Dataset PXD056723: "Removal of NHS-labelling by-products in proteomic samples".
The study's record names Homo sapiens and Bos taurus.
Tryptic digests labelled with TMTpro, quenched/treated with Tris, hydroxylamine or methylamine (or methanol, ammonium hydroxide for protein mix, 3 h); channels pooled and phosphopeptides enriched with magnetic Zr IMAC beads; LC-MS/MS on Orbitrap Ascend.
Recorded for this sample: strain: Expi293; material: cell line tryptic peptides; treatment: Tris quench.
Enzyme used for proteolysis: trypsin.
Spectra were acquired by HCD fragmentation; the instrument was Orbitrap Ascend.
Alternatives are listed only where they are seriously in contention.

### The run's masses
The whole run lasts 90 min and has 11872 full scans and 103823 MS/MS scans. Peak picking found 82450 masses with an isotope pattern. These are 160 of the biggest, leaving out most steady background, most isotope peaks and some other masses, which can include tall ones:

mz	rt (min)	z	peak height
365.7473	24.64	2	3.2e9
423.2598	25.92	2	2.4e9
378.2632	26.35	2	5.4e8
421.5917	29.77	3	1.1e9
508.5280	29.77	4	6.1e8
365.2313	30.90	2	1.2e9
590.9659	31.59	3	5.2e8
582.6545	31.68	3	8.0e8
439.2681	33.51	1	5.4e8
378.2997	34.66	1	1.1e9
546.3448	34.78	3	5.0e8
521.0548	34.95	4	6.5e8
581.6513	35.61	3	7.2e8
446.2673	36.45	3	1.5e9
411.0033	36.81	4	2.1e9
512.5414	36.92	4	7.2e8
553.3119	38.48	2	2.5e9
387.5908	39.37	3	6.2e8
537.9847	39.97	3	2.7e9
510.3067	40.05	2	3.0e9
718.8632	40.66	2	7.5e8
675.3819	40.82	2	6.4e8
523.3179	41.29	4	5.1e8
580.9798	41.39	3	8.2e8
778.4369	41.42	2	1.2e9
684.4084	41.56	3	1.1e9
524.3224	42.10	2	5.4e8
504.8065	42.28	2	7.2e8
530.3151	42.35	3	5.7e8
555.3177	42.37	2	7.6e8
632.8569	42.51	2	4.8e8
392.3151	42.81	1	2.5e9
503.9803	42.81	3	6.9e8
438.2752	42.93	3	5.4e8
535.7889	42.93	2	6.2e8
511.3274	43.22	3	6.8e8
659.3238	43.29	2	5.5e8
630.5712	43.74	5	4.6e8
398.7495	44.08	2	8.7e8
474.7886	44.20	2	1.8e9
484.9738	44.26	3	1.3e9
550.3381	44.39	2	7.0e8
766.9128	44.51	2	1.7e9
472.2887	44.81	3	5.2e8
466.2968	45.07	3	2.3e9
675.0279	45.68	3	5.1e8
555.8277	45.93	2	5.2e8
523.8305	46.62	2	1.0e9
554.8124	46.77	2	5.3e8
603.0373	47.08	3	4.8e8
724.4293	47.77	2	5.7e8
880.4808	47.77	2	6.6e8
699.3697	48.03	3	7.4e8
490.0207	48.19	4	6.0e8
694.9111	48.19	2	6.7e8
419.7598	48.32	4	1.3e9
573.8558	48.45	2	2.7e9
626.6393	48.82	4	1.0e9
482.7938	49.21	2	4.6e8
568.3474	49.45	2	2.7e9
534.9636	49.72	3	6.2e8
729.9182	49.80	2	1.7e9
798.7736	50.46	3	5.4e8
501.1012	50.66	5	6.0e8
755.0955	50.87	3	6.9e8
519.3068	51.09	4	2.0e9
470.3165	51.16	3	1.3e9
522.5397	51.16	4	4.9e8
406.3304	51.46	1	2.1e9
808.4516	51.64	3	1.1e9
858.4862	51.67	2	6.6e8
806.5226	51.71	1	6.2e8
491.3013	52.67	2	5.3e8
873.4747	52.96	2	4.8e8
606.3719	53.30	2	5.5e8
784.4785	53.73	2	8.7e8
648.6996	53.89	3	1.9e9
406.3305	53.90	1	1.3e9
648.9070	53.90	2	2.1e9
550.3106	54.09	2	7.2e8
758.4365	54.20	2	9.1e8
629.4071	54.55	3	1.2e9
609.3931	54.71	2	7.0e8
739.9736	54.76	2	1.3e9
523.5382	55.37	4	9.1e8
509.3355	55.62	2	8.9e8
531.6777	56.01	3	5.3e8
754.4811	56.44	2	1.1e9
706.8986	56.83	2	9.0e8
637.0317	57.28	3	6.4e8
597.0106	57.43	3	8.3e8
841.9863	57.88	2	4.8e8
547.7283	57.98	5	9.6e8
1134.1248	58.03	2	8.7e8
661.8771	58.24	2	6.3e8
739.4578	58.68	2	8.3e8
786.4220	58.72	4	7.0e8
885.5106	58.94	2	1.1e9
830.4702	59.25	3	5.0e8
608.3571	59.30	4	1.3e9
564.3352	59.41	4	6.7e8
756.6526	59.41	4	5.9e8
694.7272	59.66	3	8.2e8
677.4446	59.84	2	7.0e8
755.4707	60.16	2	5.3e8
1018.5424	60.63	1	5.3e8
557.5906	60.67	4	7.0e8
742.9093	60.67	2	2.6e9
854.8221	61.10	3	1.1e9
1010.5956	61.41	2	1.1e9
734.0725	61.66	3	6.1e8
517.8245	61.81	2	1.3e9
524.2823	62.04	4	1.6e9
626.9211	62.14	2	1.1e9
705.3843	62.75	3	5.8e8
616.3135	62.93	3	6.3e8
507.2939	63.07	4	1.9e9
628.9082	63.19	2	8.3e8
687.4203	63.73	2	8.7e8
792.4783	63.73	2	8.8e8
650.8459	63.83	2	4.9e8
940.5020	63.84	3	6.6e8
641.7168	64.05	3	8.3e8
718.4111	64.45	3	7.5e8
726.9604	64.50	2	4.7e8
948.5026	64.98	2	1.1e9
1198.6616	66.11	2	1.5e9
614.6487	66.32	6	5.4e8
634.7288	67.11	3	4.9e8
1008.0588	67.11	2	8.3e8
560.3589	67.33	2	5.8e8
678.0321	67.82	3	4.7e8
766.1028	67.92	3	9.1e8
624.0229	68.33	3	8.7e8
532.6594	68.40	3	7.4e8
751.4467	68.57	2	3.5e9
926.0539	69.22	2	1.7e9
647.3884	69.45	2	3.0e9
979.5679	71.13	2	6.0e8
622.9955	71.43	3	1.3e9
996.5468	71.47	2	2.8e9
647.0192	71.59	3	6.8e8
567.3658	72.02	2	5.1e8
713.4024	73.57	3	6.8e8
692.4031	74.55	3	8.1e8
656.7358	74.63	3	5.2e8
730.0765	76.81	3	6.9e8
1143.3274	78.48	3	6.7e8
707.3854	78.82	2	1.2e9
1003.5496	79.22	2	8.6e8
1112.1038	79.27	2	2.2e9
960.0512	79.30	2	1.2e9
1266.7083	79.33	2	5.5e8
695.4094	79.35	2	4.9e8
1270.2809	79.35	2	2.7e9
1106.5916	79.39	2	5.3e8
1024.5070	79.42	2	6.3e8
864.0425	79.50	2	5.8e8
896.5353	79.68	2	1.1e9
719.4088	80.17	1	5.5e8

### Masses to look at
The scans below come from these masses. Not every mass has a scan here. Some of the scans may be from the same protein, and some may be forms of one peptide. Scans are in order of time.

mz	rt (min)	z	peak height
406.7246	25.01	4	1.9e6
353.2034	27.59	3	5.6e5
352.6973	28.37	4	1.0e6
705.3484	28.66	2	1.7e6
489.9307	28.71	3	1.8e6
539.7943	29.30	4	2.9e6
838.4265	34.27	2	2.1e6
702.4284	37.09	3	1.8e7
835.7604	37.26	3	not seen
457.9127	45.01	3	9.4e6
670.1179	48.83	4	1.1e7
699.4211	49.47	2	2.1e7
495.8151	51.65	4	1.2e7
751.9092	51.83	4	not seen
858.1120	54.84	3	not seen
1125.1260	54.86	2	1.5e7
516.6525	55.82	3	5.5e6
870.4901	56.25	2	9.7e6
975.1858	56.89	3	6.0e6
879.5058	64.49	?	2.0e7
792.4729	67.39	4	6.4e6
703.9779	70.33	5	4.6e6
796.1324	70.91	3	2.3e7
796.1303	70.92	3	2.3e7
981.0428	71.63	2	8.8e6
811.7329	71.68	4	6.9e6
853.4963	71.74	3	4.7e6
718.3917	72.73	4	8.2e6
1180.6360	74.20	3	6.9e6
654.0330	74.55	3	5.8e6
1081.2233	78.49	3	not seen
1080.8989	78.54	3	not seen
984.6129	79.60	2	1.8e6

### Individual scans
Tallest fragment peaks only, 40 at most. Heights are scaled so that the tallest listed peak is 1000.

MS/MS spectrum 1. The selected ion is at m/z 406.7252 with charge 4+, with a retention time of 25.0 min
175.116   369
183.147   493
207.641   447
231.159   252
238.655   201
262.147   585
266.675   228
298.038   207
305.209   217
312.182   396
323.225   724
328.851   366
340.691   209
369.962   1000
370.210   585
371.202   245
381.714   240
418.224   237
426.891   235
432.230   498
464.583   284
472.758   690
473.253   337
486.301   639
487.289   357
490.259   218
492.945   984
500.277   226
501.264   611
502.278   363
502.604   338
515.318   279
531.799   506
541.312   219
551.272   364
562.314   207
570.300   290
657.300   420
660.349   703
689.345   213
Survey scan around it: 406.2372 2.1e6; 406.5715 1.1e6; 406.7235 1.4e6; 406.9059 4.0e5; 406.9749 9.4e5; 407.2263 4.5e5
Candidate peptides: {"(+304.21)-RAPADEGHRPLT": 0.99}
From: Small integral membrane protein 13 (SMIM13, P0DJ93)
Annotation:
231.159: b(1)++
266.675: b(2)++
305.209: whole tag
312.182: y(5)++
340.691: y(6)++
432.230: b(9)+++
464.583: b(10)+++
472.758: b(6)++
486.301: y(4)
501.264: b(7)++
502.278: b(11)+++
515.318: b(2)-NH3

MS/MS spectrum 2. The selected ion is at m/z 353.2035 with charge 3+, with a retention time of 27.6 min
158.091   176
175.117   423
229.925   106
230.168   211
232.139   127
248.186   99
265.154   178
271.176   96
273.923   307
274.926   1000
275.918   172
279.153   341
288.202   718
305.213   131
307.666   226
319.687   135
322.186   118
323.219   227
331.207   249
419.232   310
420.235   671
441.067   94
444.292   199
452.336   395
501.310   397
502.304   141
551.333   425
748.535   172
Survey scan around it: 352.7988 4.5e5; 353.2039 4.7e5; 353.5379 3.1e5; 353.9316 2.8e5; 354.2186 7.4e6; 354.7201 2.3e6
Candidate peptides: {"(+304.21)-DHGLVGR": 0.99}
From: Interferon regulatory factor 2-binding protein 1 (IRF2BP1, Q8IU81)
Annotation:
158.091: y(1)-NH3
175.117: y(1)
232.139: y(2)
279.153: b(2)++
305.213: whole tag
307.666: b(3)++
319.687: y(6)++
331.207: y(3)
420.235: b(1)
444.292: y(4)
501.310: y(5)

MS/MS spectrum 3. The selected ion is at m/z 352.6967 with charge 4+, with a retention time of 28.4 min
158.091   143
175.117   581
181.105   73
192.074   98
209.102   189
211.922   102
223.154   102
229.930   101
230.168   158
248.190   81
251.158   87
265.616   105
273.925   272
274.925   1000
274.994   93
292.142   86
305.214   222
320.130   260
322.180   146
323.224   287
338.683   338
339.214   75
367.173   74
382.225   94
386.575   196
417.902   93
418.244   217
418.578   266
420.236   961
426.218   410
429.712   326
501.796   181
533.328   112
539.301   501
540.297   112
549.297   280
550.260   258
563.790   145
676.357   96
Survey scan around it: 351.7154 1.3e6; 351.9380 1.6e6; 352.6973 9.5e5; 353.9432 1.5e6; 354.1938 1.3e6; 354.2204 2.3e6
Candidate peptides: {"(+304.21)-DLQAHINHR": 0.99}
From: E3 ubiquitin-protein ligase Hakai (CBLL1, Q75N03)
Annotation:
158.091: y(1)-NH3
175.117: y(1)
209.102: int. AH
305.214: whole tag
338.683: y(5)++
420.236: b(1)
426.218: y(3)
429.712: y(7)-NH3++
533.328: b(2)
539.301: y(4)
540.297: b(7)-NH3++
676.357: y(5)

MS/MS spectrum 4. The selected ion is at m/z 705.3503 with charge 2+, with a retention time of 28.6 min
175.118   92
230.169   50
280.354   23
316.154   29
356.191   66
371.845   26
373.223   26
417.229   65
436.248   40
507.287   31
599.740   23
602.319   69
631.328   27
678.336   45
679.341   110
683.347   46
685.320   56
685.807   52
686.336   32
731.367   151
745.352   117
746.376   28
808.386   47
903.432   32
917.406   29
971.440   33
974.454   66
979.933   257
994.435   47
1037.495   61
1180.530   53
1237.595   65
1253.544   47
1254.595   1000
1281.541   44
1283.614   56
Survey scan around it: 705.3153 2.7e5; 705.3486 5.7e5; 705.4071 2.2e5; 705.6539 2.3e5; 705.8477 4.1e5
Candidate peptides: {"(+304.21)-MAGDETQPTR": 0.99}
From: Splicing regulatory glutamine/lysine-rich protein 1 (SREK1, Q8WXA9)
Annotation:
175.118: y(1)
356.191: y(3)-NH3
373.223: y(3)
436.248: b(1)
507.287: b(2)
602.319: y(5)
679.341: b(4)
731.367: y(6)
808.386: b(5)
903.432: y(8)
974.454: y(9)
1037.495: b(7)

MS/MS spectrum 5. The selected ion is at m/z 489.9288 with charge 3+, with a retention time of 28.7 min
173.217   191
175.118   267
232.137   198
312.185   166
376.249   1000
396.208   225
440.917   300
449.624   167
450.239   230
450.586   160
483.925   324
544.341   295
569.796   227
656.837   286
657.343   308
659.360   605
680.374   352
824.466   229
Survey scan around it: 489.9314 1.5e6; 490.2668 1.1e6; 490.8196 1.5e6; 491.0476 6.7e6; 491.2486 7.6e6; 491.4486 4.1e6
Candidate peptides: {"(+304.21)-APADEGHRPLT": 0.99}
From: Small integral membrane protein 13 (SMIM13, P0DJ93)
Annotation:
312.185: y(5)++
376.249: b(1)
396.208: y(7)-H2O++
483.925: p-H2O+++
544.341: b(3)
569.796: b(8)++
659.360: b(4)
680.374: y(6)

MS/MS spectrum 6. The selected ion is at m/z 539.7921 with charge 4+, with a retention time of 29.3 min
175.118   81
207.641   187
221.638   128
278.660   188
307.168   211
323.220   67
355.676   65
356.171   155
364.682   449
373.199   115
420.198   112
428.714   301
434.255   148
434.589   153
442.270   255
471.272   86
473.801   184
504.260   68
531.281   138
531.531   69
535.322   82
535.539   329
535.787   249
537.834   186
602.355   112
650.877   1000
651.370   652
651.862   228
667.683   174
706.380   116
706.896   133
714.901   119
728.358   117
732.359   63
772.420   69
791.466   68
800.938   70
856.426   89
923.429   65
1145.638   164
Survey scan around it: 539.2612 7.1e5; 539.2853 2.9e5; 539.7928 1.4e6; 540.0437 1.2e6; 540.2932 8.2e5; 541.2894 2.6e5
Candidate peptides: {"(+304.21)-HNGDQPEQPELK(+304.21)R": 0.99}
From: Forkhead box protein K2 (FOXK2, Q01167)
Annotation:
175.118: y(1)
221.638: b(1)++
278.660: b(2)++
307.168: b(3)++
355.676: b(4)-H2O++
356.171: b(4)-NH3++
364.682: b(4)++
420.198: b(5)-NH3++
428.714: b(5)++
434.255: y(8)+++
434.589: y(8)+++ iso1
442.270: b(1)
473.801: y(5)++
535.539: p-NH3++++
535.787: p-NH3++++ iso1
537.834: y(6)++
602.355: y(7)++
650.877: y(8)++
706.380: y(9)-NH3++
714.901: y(9)++
728.358: b(4)
772.420: y(10)++
800.938: y(11)++
856.426: b(5)

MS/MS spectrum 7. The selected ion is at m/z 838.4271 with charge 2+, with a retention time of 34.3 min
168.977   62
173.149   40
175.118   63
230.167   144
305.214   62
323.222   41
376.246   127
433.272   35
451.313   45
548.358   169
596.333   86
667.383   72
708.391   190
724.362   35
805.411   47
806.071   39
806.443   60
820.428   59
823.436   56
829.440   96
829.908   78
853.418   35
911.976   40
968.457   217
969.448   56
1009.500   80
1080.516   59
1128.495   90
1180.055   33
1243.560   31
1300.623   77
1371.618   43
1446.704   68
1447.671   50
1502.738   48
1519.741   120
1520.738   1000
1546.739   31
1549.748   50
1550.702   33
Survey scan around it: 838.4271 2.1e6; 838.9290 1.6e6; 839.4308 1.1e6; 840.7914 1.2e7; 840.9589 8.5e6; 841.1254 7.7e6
Candidate peptides: {"(+304.21)-AGYAGEDC(+57.02)PK(+304.21)": 0.99}
From: Actin-like protein 6A (ACTL6A, O96019) (or a close relative)
Annotation:
305.214: whole tag
376.246: b(1)
433.272: b(2)
451.313: y(1)
596.333: b(3)
667.383: b(4)
708.391: y(3)
805.411: y(4)-H2O
823.436: y(4)
829.440: p-H2O++
829.908: p-NH3++
968.457: b(7)
1009.500: y(6)
1080.516: y(7)
1128.495: b(8)
1300.623: y(9)

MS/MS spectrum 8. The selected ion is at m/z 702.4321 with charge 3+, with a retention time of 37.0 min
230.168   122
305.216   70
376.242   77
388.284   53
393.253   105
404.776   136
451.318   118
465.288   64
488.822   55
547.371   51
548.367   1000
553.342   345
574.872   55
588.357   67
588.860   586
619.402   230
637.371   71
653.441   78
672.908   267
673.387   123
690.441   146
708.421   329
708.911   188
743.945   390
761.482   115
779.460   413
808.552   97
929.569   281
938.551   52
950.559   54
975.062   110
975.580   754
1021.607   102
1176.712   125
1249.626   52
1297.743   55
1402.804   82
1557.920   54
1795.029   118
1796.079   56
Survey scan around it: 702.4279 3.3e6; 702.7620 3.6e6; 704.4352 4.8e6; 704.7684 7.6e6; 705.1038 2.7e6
Candidate peptides: {"(+304.21)-AK(+304.21)PAEAPAAAAPK(+304.21)": 0.99}
From: Dihydrolipoyllysine-residue succinyltransferase component of 2-oxoglutarate dehydrogenase complex, mitochondrial (DLST, P36957)
Annotation:
376.242: b(1)
404.776: b(2)++
451.318: y(1)
465.288: y(7)++
488.822: b(4)++
548.367: y(2)
553.342: b(5)++
588.860: b(6)++
619.402: y(3)
672.908: b(8)++
690.441: y(4)
708.421: b(9)++
743.945: b(10)++
761.482: y(5)
779.460: b(11)++
808.552: b(2)
929.569: y(7)
1176.712: b(6)
1297.743: y(11)
1557.920: b(11)

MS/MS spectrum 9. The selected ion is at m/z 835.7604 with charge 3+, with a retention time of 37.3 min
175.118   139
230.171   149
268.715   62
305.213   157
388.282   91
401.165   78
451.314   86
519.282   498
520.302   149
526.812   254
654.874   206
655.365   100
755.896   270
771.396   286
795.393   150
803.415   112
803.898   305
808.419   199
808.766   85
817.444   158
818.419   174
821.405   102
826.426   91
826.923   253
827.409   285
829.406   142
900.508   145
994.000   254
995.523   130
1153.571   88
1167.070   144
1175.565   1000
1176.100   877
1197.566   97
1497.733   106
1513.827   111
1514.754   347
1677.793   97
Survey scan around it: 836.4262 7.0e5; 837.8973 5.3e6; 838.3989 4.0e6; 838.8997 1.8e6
Candidate peptides: {"(+304.21)-SQTSTADSDLK(+304.21)EDGISSR": 0.90}
From: MAP/microtubule affinity-regulating kinase 3 (MARK3, P27448)
Annotation:
175.118: y(1)
305.213: whole tag
519.282: y(5)
520.302: b(2)
654.874: y(9)++
755.896: y(11)++
994.000: b(13)++
1197.566: b(9)

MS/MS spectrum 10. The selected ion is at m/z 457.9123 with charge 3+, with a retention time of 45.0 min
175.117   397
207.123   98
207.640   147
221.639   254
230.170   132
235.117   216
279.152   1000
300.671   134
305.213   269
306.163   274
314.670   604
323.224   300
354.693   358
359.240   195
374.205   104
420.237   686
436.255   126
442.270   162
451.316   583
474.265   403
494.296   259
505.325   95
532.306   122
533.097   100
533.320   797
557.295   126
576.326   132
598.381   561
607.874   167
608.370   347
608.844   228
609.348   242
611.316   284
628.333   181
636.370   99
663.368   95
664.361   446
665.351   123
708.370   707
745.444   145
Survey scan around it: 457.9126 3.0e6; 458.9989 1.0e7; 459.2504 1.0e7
Candidate peptides: {"(+304.21)-DLMPHDLAR": 0.99}
From: Trifunctional enzyme subunit beta, mitochondrial (HADHB, P55084)
Annotation:
175.117: y(1)
207.123: int. PH-CO
235.117: int. PH
305.213: whole tag
306.163: y(5)++
354.693: y(6)++
359.240: y(3)
420.237: b(1)
474.265: y(4)
505.325: a(2)
533.320: b(2)
611.316: y(5)
636.370: a(3)
664.361: b(3)
708.370: y(6)

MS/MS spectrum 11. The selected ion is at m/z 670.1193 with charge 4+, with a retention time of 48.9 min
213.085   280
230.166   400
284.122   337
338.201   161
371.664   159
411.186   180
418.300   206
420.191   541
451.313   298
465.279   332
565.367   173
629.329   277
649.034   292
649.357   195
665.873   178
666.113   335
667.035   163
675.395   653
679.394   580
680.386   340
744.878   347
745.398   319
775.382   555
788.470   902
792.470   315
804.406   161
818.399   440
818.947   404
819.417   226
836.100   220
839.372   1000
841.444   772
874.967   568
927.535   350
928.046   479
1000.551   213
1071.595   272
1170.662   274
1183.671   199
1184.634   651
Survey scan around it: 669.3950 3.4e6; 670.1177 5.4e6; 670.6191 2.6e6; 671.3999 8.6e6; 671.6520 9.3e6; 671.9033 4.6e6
Candidate peptides: {"(+304.21)-NYK(+304.21)SEEEFIHINNK(+304.21)": 0.90}
From: Lysine--tRNA ligase (KARS1, Q15046)
Annotation:
451.313: y(1)
465.279: y(5)++
565.367: y(2)
629.329: b(10)+++
665.873: p-NH3++++
667.035: b(11)+++
679.394: y(3)
680.386: b(6)++
874.967: b(9)++

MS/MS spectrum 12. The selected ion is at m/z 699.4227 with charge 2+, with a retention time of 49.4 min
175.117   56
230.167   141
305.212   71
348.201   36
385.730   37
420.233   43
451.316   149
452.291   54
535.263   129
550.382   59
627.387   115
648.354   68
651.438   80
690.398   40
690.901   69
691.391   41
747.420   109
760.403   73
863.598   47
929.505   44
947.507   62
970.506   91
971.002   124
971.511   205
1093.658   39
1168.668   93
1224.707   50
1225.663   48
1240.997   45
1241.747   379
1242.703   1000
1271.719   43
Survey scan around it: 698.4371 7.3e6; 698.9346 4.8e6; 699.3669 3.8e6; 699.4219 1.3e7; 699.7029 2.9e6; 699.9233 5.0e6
Candidate peptides: {"(+304.21)-DDLVTVK(+304.21)": 0.80}
From: Dihydrolipoyllysine-residue succinyltransferase component of 2-oxoglutarate dehydrogenase complex, mitochondrial (DLST, P36957), if the peptide is right
Annotation:
305.212: whole tag
420.233: b(1)
451.316: y(1)
535.263: b(2)
550.382: y(2)
648.354: b(3)
651.438: y(3)
690.901: p-NH3++
747.420: b(4)
863.598: y(5)
929.505: b(6)-H2O

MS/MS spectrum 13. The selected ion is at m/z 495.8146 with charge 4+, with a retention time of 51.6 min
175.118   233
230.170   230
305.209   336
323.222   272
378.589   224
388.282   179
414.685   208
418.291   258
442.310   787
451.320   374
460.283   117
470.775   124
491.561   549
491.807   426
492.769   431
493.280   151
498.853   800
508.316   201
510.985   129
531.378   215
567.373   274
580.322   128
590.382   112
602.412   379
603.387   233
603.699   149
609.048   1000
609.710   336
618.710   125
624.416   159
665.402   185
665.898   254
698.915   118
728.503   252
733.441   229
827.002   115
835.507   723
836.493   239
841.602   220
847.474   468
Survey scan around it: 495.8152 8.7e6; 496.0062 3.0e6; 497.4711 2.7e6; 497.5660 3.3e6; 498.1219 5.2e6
Candidate peptides: {"(+304.21)-ILAMNHLK(+304.21)K(+304.21)": 0.98}
From: HEAT repeat-containing protein 1 (HEATR1, Q9H583)
Annotation:
305.209: whole tag
378.589: y(4)+++
418.291: b(1)
442.310: y(2)++
451.320: y(1)
460.283: y(6)+++
491.561: p-NH3++++
498.853: y(3)++
531.378: b(2)
567.373: y(4)++
602.412: b(3)
733.441: b(4)

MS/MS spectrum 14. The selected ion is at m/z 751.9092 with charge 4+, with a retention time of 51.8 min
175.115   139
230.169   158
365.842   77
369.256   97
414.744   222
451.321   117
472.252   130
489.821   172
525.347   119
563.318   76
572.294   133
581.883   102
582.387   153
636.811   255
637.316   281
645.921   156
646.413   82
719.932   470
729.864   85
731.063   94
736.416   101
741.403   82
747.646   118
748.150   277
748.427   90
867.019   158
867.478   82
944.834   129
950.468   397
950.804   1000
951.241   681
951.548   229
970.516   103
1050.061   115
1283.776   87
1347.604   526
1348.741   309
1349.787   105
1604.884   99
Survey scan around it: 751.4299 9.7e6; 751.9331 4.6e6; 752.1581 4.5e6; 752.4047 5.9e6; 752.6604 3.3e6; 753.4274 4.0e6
Candidate peptides: {"(+304.21)-K(+304.21)IQALQQQADEAEDRAQGLQR": 0.90}
From: Tropomyosin alpha-4 chain (TPM4, P67936)
Annotation:
175.115: y(1)
369.256: b(1)++
414.744: y(7)++
472.252: y(8)++
489.821: b(3)++
525.347: b(4)++
572.294: y(10)++
581.883: b(5)++
636.811: y(11)++
637.316: y(11)++ iso1
645.921: b(6)++
729.864: y(13)++
747.646: p-NH3++++
867.019: b(10)++

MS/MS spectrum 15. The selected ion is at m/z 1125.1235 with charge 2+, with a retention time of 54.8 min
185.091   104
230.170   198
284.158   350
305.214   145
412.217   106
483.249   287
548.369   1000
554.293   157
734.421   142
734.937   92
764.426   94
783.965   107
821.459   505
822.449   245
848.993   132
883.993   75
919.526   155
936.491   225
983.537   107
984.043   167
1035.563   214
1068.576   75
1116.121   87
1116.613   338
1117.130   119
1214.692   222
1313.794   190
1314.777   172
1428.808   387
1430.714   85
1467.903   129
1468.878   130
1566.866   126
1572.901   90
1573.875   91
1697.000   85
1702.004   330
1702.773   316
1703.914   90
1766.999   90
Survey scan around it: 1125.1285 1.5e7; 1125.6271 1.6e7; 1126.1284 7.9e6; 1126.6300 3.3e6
Candidate peptides: {"(+42.01)-AAVQAAEVK(+304.21)VDGSEPK(+304.21)": 0.99}
From: Lysine--tRNA ligase (KARS1, Q15046)
Annotation:
185.091: b(2)
284.158: b(3)
305.214: whole tag
412.217: b(4)
483.249: b(5)
548.369: y(2)
554.293: b(6)
734.421: b(12)-H2O++
783.965: y(9)++
821.459: y(5)
883.993: y(11)++
919.526: y(12)++
936.491: y(6)
983.537: y(13)++
984.043: y(13)++ iso1
1035.563: y(7)
1116.121: p-H2O++
1116.613: p-NH3++
1214.692: b(9)
1313.794: b(10)
1428.808: b(11)
1766.999: y(11)

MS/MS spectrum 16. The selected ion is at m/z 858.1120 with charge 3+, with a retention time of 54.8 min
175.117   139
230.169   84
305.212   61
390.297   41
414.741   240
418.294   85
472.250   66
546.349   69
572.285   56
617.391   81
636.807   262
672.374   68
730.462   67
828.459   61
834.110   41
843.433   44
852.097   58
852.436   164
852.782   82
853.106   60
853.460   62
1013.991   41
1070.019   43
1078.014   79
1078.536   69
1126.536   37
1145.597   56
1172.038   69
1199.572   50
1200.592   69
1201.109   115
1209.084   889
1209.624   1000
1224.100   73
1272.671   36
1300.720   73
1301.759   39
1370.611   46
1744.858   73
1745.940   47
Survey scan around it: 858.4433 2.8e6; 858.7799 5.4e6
Against scan 14, the neutral mass is about 432.29 Da lighter. Shared peaks include that scan's y(1), y(7)++, y(8)++, y(10)++ and y(11)++.
Candidate peptides: {"(+304.21)-IQALQQQADEAEDRAQGLQR": 0.90}
From: Tropomyosin alpha-4 chain (TPM4, P67936)
Annotation:
175.117: y(1)
305.212: whole tag
390.297: a(1)
414.741: y(7)++
418.294: b(1)
472.250: y(8)++
546.349: b(2)
572.285: y(10)++
617.391: b(3)
636.807: y(11)++
672.374: y(6)
730.462: b(4)
828.459: y(7)
852.097: p-H2O+++
852.436: p-NH3+++
1013.991: y(18)++
1070.019: b(17)-H2O++
1078.014: y(19)++
1126.536: y(10)-NH3
1300.720: b(9)
1370.611: y(12)-NH3
1744.858: b(13)

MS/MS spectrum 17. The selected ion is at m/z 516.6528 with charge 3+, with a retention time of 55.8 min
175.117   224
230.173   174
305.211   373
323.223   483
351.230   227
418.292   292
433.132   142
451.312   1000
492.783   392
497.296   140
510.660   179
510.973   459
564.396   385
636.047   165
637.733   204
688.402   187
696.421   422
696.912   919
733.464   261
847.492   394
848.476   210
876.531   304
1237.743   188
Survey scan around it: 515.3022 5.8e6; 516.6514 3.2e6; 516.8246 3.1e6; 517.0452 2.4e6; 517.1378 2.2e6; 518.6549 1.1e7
Compared with scan 13, this peptide measures about 432.29 Da lighter. The peaks in common include scan 13's b(1) and y(1). Shifted by that mass, divided by the ion's charge: scan 13's y(4)++ to 351.230 (y(3)++ here).
Candidate peptides: {"(+304.21)-ILAMNHLK(+304.21)": 0.98}
From: HEAT repeat-containing protein 1 (HEATR1, Q9H583)
Annotation:
305.211: whole tag
351.230: y(3)++
418.292: b(1)
451.312: y(1)
492.783: b(6)++
510.973: p-NH3+++
564.396: y(2)
733.464: b(4)
847.492: b(5)

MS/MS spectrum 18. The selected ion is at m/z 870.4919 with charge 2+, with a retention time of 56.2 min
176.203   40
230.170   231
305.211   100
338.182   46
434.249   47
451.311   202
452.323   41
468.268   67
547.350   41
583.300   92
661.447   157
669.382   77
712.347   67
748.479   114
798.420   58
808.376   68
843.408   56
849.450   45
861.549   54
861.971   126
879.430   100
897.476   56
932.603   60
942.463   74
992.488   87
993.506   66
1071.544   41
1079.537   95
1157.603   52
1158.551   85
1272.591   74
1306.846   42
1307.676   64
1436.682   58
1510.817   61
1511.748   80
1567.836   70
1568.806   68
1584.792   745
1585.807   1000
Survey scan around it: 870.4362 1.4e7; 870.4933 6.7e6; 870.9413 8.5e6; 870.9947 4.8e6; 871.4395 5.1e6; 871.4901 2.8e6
Candidate peptides: {"(+304.21)-ENMEAISPLK(+304.21)": 0.99}
From: Actin-like protein 6A (ACTL6A, O96019)
Annotation:
305.211: whole tag
434.249: b(1)
451.311: y(1)
661.447: y(3)
748.479: y(4)
808.376: b(4)
861.549: y(5)
861.971: p-NH3++
879.430: b(5)
932.603: y(6)
992.488: b(6)
1079.537: b(7)
1158.551: b(8)-H2O

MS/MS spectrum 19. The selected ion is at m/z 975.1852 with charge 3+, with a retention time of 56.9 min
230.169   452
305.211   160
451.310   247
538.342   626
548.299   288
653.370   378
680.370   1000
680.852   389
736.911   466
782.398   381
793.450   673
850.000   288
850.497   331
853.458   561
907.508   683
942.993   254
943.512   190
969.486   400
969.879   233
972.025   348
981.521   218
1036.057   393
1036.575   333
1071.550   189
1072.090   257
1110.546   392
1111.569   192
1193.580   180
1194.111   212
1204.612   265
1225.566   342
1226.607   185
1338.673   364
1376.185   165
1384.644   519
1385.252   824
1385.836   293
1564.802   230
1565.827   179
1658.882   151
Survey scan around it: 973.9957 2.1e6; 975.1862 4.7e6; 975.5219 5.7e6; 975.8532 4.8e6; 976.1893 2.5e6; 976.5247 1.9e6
Candidate peptides: {"(+304.21)-QDTK(+304.21)YDLILDEQAEDSK(+304.21)": 0.99}
From: Peptidyl-prolyl cis-trans isomerase-like 4 (PPIL4, Q8WUA2)
Annotation:
305.211: whole tag
451.310: y(1)
538.342: y(2)
548.299: b(2)
653.370: y(3)
680.370: b(6)++
736.911: b(7)++
793.450: b(8)++
850.000: b(9)++
850.497: b(9)++ iso1
853.458: y(5)
907.508: b(10)++
972.025: b(11)++
981.521: y(6)
1036.057: b(12)++
1110.546: y(7)
1225.566: y(8)
1338.673: y(9)
1564.802: y(11)

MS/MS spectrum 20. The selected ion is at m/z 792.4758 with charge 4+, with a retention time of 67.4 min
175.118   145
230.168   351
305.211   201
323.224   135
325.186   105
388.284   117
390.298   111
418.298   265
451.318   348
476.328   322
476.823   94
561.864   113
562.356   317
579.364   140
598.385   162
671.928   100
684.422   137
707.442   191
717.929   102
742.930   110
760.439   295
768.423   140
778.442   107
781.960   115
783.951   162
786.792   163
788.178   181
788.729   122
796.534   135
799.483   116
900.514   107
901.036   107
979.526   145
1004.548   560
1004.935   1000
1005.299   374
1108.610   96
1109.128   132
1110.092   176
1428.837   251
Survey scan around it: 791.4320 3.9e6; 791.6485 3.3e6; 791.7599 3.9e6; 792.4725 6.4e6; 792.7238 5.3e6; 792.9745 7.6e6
Candidate peptides: {"(+304.21)-ITK(+304.21)PFFAAISDEK(+304.21)VQQK(+304.21)": 0.90}
From: HEAT repeat-containing protein 1 (HEATR1, Q9H583)
Annotation:
305.211: whole tag
390.298: a(1)
418.298: b(1)
451.318: y(1)
476.328: b(3)++
562.356: y(2)-NH3
598.385: b(5)++
671.928: b(6)++
684.422: y(6)++
707.442: y(3)
900.514: b(11)++

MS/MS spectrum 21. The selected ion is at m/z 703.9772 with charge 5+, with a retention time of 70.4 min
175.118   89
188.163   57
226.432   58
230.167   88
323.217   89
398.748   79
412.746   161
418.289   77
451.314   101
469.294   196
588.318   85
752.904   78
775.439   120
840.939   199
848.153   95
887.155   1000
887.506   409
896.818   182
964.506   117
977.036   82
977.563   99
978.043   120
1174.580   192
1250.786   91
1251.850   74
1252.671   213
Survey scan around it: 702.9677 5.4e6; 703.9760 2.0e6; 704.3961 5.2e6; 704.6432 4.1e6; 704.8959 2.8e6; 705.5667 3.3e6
Candidate peptides: unknown

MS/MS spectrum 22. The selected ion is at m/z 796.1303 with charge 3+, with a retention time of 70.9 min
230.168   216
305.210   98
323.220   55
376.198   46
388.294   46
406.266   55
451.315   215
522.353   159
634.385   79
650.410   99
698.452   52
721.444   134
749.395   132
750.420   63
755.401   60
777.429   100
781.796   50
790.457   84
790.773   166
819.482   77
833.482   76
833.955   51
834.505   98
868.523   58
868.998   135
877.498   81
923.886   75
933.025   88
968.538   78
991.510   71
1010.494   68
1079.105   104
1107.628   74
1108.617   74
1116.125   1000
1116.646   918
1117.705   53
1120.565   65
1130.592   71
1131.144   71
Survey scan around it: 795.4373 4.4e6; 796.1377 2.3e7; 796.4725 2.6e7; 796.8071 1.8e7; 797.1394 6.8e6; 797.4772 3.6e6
Candidate peptides: {"(+304.21)-TIDDLEEK(+304.21)LAQAK(+304.21)": 0.99}
From: Tropomyosin alpha-4 chain (TPM4, P67936)
Annotation:
406.266: b(1)
451.315: y(1)
522.353: y(2)
634.385: b(3)
650.410: y(3)
698.452: y(7)++
721.444: y(4)
749.395: b(4)
790.457: p-NH3+++
833.482: b(9)++
868.523: y(10)-NH3++
868.998: b(10)++
933.025: b(11)++
968.538: b(12)++
991.510: b(6)
1120.565: b(7)

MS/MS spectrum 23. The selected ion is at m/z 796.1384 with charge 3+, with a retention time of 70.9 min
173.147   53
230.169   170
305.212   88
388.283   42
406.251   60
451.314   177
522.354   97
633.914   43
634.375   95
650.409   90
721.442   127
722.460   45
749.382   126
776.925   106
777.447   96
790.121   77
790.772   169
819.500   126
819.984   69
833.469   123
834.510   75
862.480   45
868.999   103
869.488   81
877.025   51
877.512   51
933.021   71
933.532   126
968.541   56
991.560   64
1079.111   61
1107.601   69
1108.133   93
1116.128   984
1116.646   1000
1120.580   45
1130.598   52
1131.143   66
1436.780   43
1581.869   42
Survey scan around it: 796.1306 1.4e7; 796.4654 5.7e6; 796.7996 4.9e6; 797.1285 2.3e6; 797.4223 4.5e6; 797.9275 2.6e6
Same precursor as scan 22 and at about the same time. The peaks in common include that scan's b(9)++, b(10)++, b(11)++, b(12)++, y(1), y(2), y(3) and y(4).
Candidate peptides: {"(+304.21)-TIDDLEEK(+304.21)LAQAK(+304.21)": 0.90}
From: Tropomyosin alpha-4 chain (TPM4, P67936)
Annotation:
305.212: whole tag
406.251: b(1)
451.314: y(1)
522.354: y(2)
633.914: y(6)++
634.375: b(3)
650.409: y(3)
721.442: y(4)
749.382: b(4)
776.925: b(8)++
790.121: p-H2O+++
819.500: y(9)++
833.469: b(9)++
862.480: b(5)
868.999: b(10)++
877.025: y(10)++
933.021: b(11)++
968.541: b(12)++
1120.580: b(7)

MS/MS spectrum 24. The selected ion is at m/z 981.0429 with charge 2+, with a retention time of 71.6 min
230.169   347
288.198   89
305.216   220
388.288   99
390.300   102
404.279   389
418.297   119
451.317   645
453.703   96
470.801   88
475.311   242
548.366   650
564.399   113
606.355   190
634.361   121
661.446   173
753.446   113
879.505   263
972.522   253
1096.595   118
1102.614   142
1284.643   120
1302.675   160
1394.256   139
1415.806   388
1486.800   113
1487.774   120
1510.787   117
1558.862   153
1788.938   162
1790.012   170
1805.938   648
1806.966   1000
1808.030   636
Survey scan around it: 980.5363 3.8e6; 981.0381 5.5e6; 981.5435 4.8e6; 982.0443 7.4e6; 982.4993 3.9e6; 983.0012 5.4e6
Candidate peptides: {"(+304.21)-VAMFLTDSNNIK(+304.21)": 0.99}
From: Lysine--tRNA ligase (KARS1, Q15046)
Annotation:
404.279: b(1)
451.317: y(1)
475.311: b(2)
564.399: y(2)
606.355: b(3)
879.505: y(5)
972.522: p-NH3++
1486.800: y(10)
1510.787: b(11)

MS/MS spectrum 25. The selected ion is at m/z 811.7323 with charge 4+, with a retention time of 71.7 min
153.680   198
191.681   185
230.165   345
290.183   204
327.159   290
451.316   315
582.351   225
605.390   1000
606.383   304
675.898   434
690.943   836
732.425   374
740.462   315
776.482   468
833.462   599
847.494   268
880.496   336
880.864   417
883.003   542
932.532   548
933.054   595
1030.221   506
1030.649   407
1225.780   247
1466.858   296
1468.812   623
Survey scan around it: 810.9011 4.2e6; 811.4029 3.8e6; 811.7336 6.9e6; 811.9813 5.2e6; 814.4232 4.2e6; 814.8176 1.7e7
Candidate peptides: {"(+304.21)-K(+304.21)AQDEGLLSDVVPFK(+304.21)VPGK(+304.21)": 0.90}
From: Trifunctional enzyme subunit beta, mitochondrial (HADHB, P55084)
Annotation:
451.316: y(1)
605.390: y(3)
675.898: b(7)++
690.943: y(7)++
732.425: b(8)++
833.462: b(10)++
847.494: b(15)+++
883.003: b(11)++
932.532: b(12)++

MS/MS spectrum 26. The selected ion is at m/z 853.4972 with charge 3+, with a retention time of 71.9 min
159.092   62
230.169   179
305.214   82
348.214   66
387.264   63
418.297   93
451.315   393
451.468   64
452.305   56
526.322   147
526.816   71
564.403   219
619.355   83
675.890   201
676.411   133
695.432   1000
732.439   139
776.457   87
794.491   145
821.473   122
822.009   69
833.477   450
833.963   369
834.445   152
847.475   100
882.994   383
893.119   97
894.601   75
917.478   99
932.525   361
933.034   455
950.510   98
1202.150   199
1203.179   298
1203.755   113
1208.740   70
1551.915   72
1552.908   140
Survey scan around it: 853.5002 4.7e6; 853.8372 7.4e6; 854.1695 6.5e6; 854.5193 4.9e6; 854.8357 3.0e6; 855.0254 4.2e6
Relative to scan 25, the neutral mass is about 685.43 Da lighter. Recurring here: scan 25's b(7)++, b(8)++, b(10)++, b(11)++, b(12)++ and y(1).
Candidate peptides: {"(+304.21)-K(+304.21)AQDEGLLSDVVPFK(+304.21)": 0.99}
From: Trifunctional enzyme subunit beta, mitochondrial (HADHB, P55084)
Annotation:
305.214: whole tag
451.315: y(1)
526.322: b(4)++
619.355: b(6)++
675.890: b(7)++
695.432: y(3)
732.439: b(8)++
794.491: y(4)
833.477: b(10)++
882.994: b(11)++
932.525: b(12)++
933.034: b(12)++ iso1
1208.740: y(8)

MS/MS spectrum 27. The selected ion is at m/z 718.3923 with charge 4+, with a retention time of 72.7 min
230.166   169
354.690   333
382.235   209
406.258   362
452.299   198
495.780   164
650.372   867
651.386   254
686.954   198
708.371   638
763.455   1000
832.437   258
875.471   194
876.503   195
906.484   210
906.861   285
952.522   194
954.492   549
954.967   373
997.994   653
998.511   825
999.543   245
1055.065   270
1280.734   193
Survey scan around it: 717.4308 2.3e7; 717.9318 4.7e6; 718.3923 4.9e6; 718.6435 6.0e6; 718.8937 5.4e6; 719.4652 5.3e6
Candidate peptides: {"(+304.21)-TPFLLSGTSYK(+304.21)DLMPHDLAR": 0.90}
From: Trifunctional enzyme subunit beta, mitochondrial (HADHB, P55084)
Annotation:
354.690: y(6)++
406.258: b(1)
650.372: b(3)
708.371: y(6)
763.455: b(4)
875.471: y(12)++
954.492: y(14)++
997.994: y(15)++

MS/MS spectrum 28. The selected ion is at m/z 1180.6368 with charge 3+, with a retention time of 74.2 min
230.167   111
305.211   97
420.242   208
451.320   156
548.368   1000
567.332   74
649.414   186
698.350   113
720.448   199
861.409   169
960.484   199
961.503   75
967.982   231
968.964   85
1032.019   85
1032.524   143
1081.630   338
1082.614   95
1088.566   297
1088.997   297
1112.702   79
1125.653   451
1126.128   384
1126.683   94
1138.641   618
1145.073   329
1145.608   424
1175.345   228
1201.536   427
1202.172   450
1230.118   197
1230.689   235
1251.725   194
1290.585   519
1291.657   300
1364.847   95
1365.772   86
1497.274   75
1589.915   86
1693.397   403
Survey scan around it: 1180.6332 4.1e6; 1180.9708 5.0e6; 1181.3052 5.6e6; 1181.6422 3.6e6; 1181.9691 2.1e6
Candidate peptides: {"(+304.21)-DFMYVSQDPK(+304.21)DQLLLGPTYATPK(+304.21)": 0.99}
From: Trifunctional enzyme subunit beta, mitochondrial (HADHB, P55084)
Annotation:
305.211: whole tag
420.242: b(1)
451.320: y(1)
548.368: y(2)
649.414: y(3)
698.350: b(3)
720.448: y(4)
861.409: b(4)
960.484: b(5)
967.982: b(11)++
1032.019: b(12)++
1032.524: b(12)++ iso1
1081.630: y(7)
1088.566: b(13)++
1125.653: y(15)++
1138.641: y(8)
1251.725: y(9)
1290.585: b(8)

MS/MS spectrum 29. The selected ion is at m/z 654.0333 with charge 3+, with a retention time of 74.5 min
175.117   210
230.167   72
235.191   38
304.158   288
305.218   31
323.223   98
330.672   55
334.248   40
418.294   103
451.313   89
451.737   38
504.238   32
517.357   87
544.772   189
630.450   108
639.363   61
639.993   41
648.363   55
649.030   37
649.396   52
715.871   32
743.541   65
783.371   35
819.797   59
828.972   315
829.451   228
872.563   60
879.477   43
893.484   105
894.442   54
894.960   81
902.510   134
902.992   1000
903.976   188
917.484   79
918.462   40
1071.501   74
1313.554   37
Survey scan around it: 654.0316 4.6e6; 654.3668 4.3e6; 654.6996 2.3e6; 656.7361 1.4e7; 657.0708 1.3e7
Candidate peptides: {"(+304.21)-LVILEGELERAEER": 0.99}
From: Tropomyosin alpha-4 chain (TPM4, P67936)
Annotation:
175.117: y(1)
304.158: y(2)
330.672: y(5)++
418.294: b(1)
451.737: y(7)++
504.238: y(4)
517.357: b(2)
544.772: y(9)++
630.450: b(3)
648.363: p-NH3+++
743.541: b(4)
828.972: b(12)++
872.563: b(5)
893.484: b(13)++
1071.501: y(9)-NH3

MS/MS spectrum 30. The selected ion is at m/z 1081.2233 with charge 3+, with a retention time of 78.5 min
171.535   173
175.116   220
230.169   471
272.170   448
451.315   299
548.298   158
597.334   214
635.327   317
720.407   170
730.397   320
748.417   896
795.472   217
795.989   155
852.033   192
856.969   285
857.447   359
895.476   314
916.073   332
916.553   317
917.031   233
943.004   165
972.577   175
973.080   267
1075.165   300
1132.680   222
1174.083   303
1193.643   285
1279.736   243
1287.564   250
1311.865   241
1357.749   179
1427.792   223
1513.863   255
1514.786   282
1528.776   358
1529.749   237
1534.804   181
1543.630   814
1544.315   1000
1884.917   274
Candidate peptides: {"(+304.21)-GGESIFGQLYGDQASFFEAEK(+304.21)VPR at M+1": 0.99}
From: Peptidyl-prolyl cis-trans isomerase-like 4 (PPIL4, Q8WUA2)
Annotation:
175.116: y(1)
272.170: y(2)
548.298: b(3)
635.327: b(4)
730.397: b(5)-H2O
748.417: b(5)
856.969: y(12)++
895.476: b(6)
943.004: y(14)++
1132.680: y(7)
1193.643: b(9)
1279.736: y(8)
1513.863: y(10)
1528.776: b(12)

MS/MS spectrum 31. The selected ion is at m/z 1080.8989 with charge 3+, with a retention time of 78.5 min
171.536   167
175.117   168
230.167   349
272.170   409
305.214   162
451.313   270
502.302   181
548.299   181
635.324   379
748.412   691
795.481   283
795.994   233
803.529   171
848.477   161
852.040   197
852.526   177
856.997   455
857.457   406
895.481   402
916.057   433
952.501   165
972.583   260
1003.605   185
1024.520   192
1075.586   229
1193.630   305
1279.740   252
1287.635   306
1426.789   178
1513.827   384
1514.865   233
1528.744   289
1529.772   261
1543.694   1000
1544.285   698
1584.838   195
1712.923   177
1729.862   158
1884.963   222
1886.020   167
Candidate peptides: {"(+304.21)-GGESIFGQLYGDQASFFEAEK(+304.21)VPR": 0.90}
From: Peptidyl-prolyl cis-trans isomerase-like 4 (PPIL4, Q8WUA2)
Annotation:
175.117: y(1)
272.170: y(2)
305.214: whole tag
548.299: b(3)
635.324: b(4)
748.412: b(5)
803.529: y(4)
895.481: b(6)
952.501: b(7)
1003.605: y(6)
1024.520: y(15)++
1193.630: b(9)
1279.740: y(8)
1426.789: y(9)
1513.827: y(10)
1528.744: b(12)
1584.838: y(11)
1712.923: y(12)
1884.963: y(14)

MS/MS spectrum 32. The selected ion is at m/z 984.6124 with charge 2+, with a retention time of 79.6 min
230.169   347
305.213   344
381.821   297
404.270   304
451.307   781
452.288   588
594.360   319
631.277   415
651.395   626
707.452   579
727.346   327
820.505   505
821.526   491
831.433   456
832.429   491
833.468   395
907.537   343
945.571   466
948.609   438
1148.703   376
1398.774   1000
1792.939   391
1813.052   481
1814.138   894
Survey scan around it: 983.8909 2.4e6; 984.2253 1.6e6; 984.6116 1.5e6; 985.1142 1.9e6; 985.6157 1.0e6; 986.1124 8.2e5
Candidate peptides: {"(+304.21)-FAALITVLALAEK(+304.21)": 0.99}
From: HEAT repeat-containing protein 1 (HEATR1, Q9H583)
Annotation:
305.213: whole tag
452.288: b(1)
594.360: b(3)
651.395: y(3)
707.452: b(4)
948.609: y(6)
1148.703: y(8)

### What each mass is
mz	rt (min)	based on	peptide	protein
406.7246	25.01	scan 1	(+304.21)-RAPADEGHRPLT	SMIM13
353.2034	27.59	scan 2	(+304.21)-DHGLVGR	IRF2BP1
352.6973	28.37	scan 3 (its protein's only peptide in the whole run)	(+304.21)-DLQAHINHR	CBLL1 (rests on one peptide)
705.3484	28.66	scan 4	(+304.21)-MAGDETQPTR	SREK1
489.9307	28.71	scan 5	(+304.21)-APADEGHRPLT	SMIM13
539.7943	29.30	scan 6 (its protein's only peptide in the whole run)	(+304.21)-HNGDQPEQPELK(+304.21)R	FOXK2 (rests on one peptide)
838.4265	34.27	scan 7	(+304.21)-AGYAGEDC(+57.02)PK(+304.21)	ACTL6A (or a close relative)
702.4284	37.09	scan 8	(+304.21)-AK(+304.21)PAEAPAAAAPK(+304.21)	DLST
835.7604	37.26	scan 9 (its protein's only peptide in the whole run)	(+304.21)-SQTSTADSDLK(+304.21)EDGISSR	MARK3 (rests on one peptide)
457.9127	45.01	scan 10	(+304.21)-DLMPHDLAR	HADHB
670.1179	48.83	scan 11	(+304.21)-NYK(+304.21)SEEEFIHINNK(+304.21)	KARS1
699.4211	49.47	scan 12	(+304.21)-DDLVTVK(+304.21) (uncertain)	DLST, if the peptide is right
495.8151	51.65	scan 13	(+304.21)-ILAMNHLK(+304.21)K(+304.21)	HEATR1
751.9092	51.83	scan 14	(+304.21)-K(+304.21)IQALQQQADEAEDRAQGLQR	TPM4
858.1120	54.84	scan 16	(+304.21)-IQALQQQADEAEDRAQGLQR	TPM4
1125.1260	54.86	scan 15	(+42.01)-AAVQAAEVK(+304.21)VDGSEPK(+304.21)	KARS1
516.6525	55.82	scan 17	(+304.21)-ILAMNHLK(+304.21)	HEATR1
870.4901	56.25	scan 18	(+304.21)-ENMEAISPLK(+304.21)	ACTL6A
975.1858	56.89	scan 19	(+304.21)-QDTK(+304.21)YDLILDEQAEDSK(+304.21)	PPIL4
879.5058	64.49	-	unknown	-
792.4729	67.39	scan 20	(+304.21)-ITK(+304.21)PFFAAISDEK(+304.21)VQQK(+304.21)	HEATR1
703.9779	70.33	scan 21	unknown	-
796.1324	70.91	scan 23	(+304.21)-TIDDLEEK(+304.21)LAQAK(+304.21)	TPM4
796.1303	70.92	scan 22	(+304.21)-TIDDLEEK(+304.21)LAQAK(+304.21)	TPM4
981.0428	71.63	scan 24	(+304.21)-VAMFLTDSNNIK(+304.21)	KARS1
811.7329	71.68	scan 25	(+304.21)-K(+304.21)AQDEGLLSDVVPFK(+304.21)VPGK(+304.21)	HADHB
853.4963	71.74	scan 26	(+304.21)-K(+304.21)AQDEGLLSDVVPFK(+304.21)	HADHB
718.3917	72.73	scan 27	(+304.21)-TPFLLSGTSYK(+304.21)DLMPHDLAR	HADHB
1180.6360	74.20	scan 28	(+304.21)-DFMYVSQDPK(+304.21)DQLLLGPTYATPK(+304.21)	HADHB
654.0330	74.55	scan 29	(+304.21)-LVILEGELERAEER	TPM4
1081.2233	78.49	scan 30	(+304.21)-GGESIFGQLYGDQASFFEAEK(+304.21)VPR at M+1	PPIL4
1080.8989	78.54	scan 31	(+304.21)-GGESIFGQLYGDQASFFEAEK(+304.21)VPR	PPIL4
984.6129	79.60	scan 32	(+304.21)-FAALITVLALAEK(+304.21)	HEATR1

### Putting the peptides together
- Scans 1 and 5: 2 peptides of Small integral membrane protein 13 (SMIM13, P0DJ93). These scans cover residues 80-91 of its 91 residues.
- Scans 7 and 18: 2 peptides of Actin-like protein 6A (ACTL6A, O96019). These scans cover residues 25-34 and 80-89 of its 429 residues. 1 of the peptides could also come from a close relative.
- Scans 10, 25, 26, 27 and 28: 5 peptides of Trifunctional enzyme subunit beta, mitochondrial (HADHB, P55084). These scans cover residues 62-81, 254-272 and 339-361 of its 474 residues.
- Scans 11, 15 and 24: 3 peptides of Lysine--tRNA ligase (KARS1, Q15046). These scans cover residues 2-17, 162-175 and 554-565 of its 597 residues.
- Scans 13, 17, 20 and 32: 4 peptides of HEAT repeat-containing protein 1 (HEATR1, Q9H583). These scans cover residues 496-504, 1110-1126 and 2082-2094 of its 2144 residues.
- Scans 14, 16, 22, 23 and 29: 4 peptides of Tropomyosin alpha-4 chain (TPM4, P67936). These scans cover residues 13-33, 133-146 and 216-228 of its 248 residues.
- Scans 19, 30 and 31: 2 peptides of Peptidyl-prolyl cis-trans isomerase-like 4 (PPIL4, Q8WUA2). These scans cover residues 62-85 and 359-375 of its 492 residues.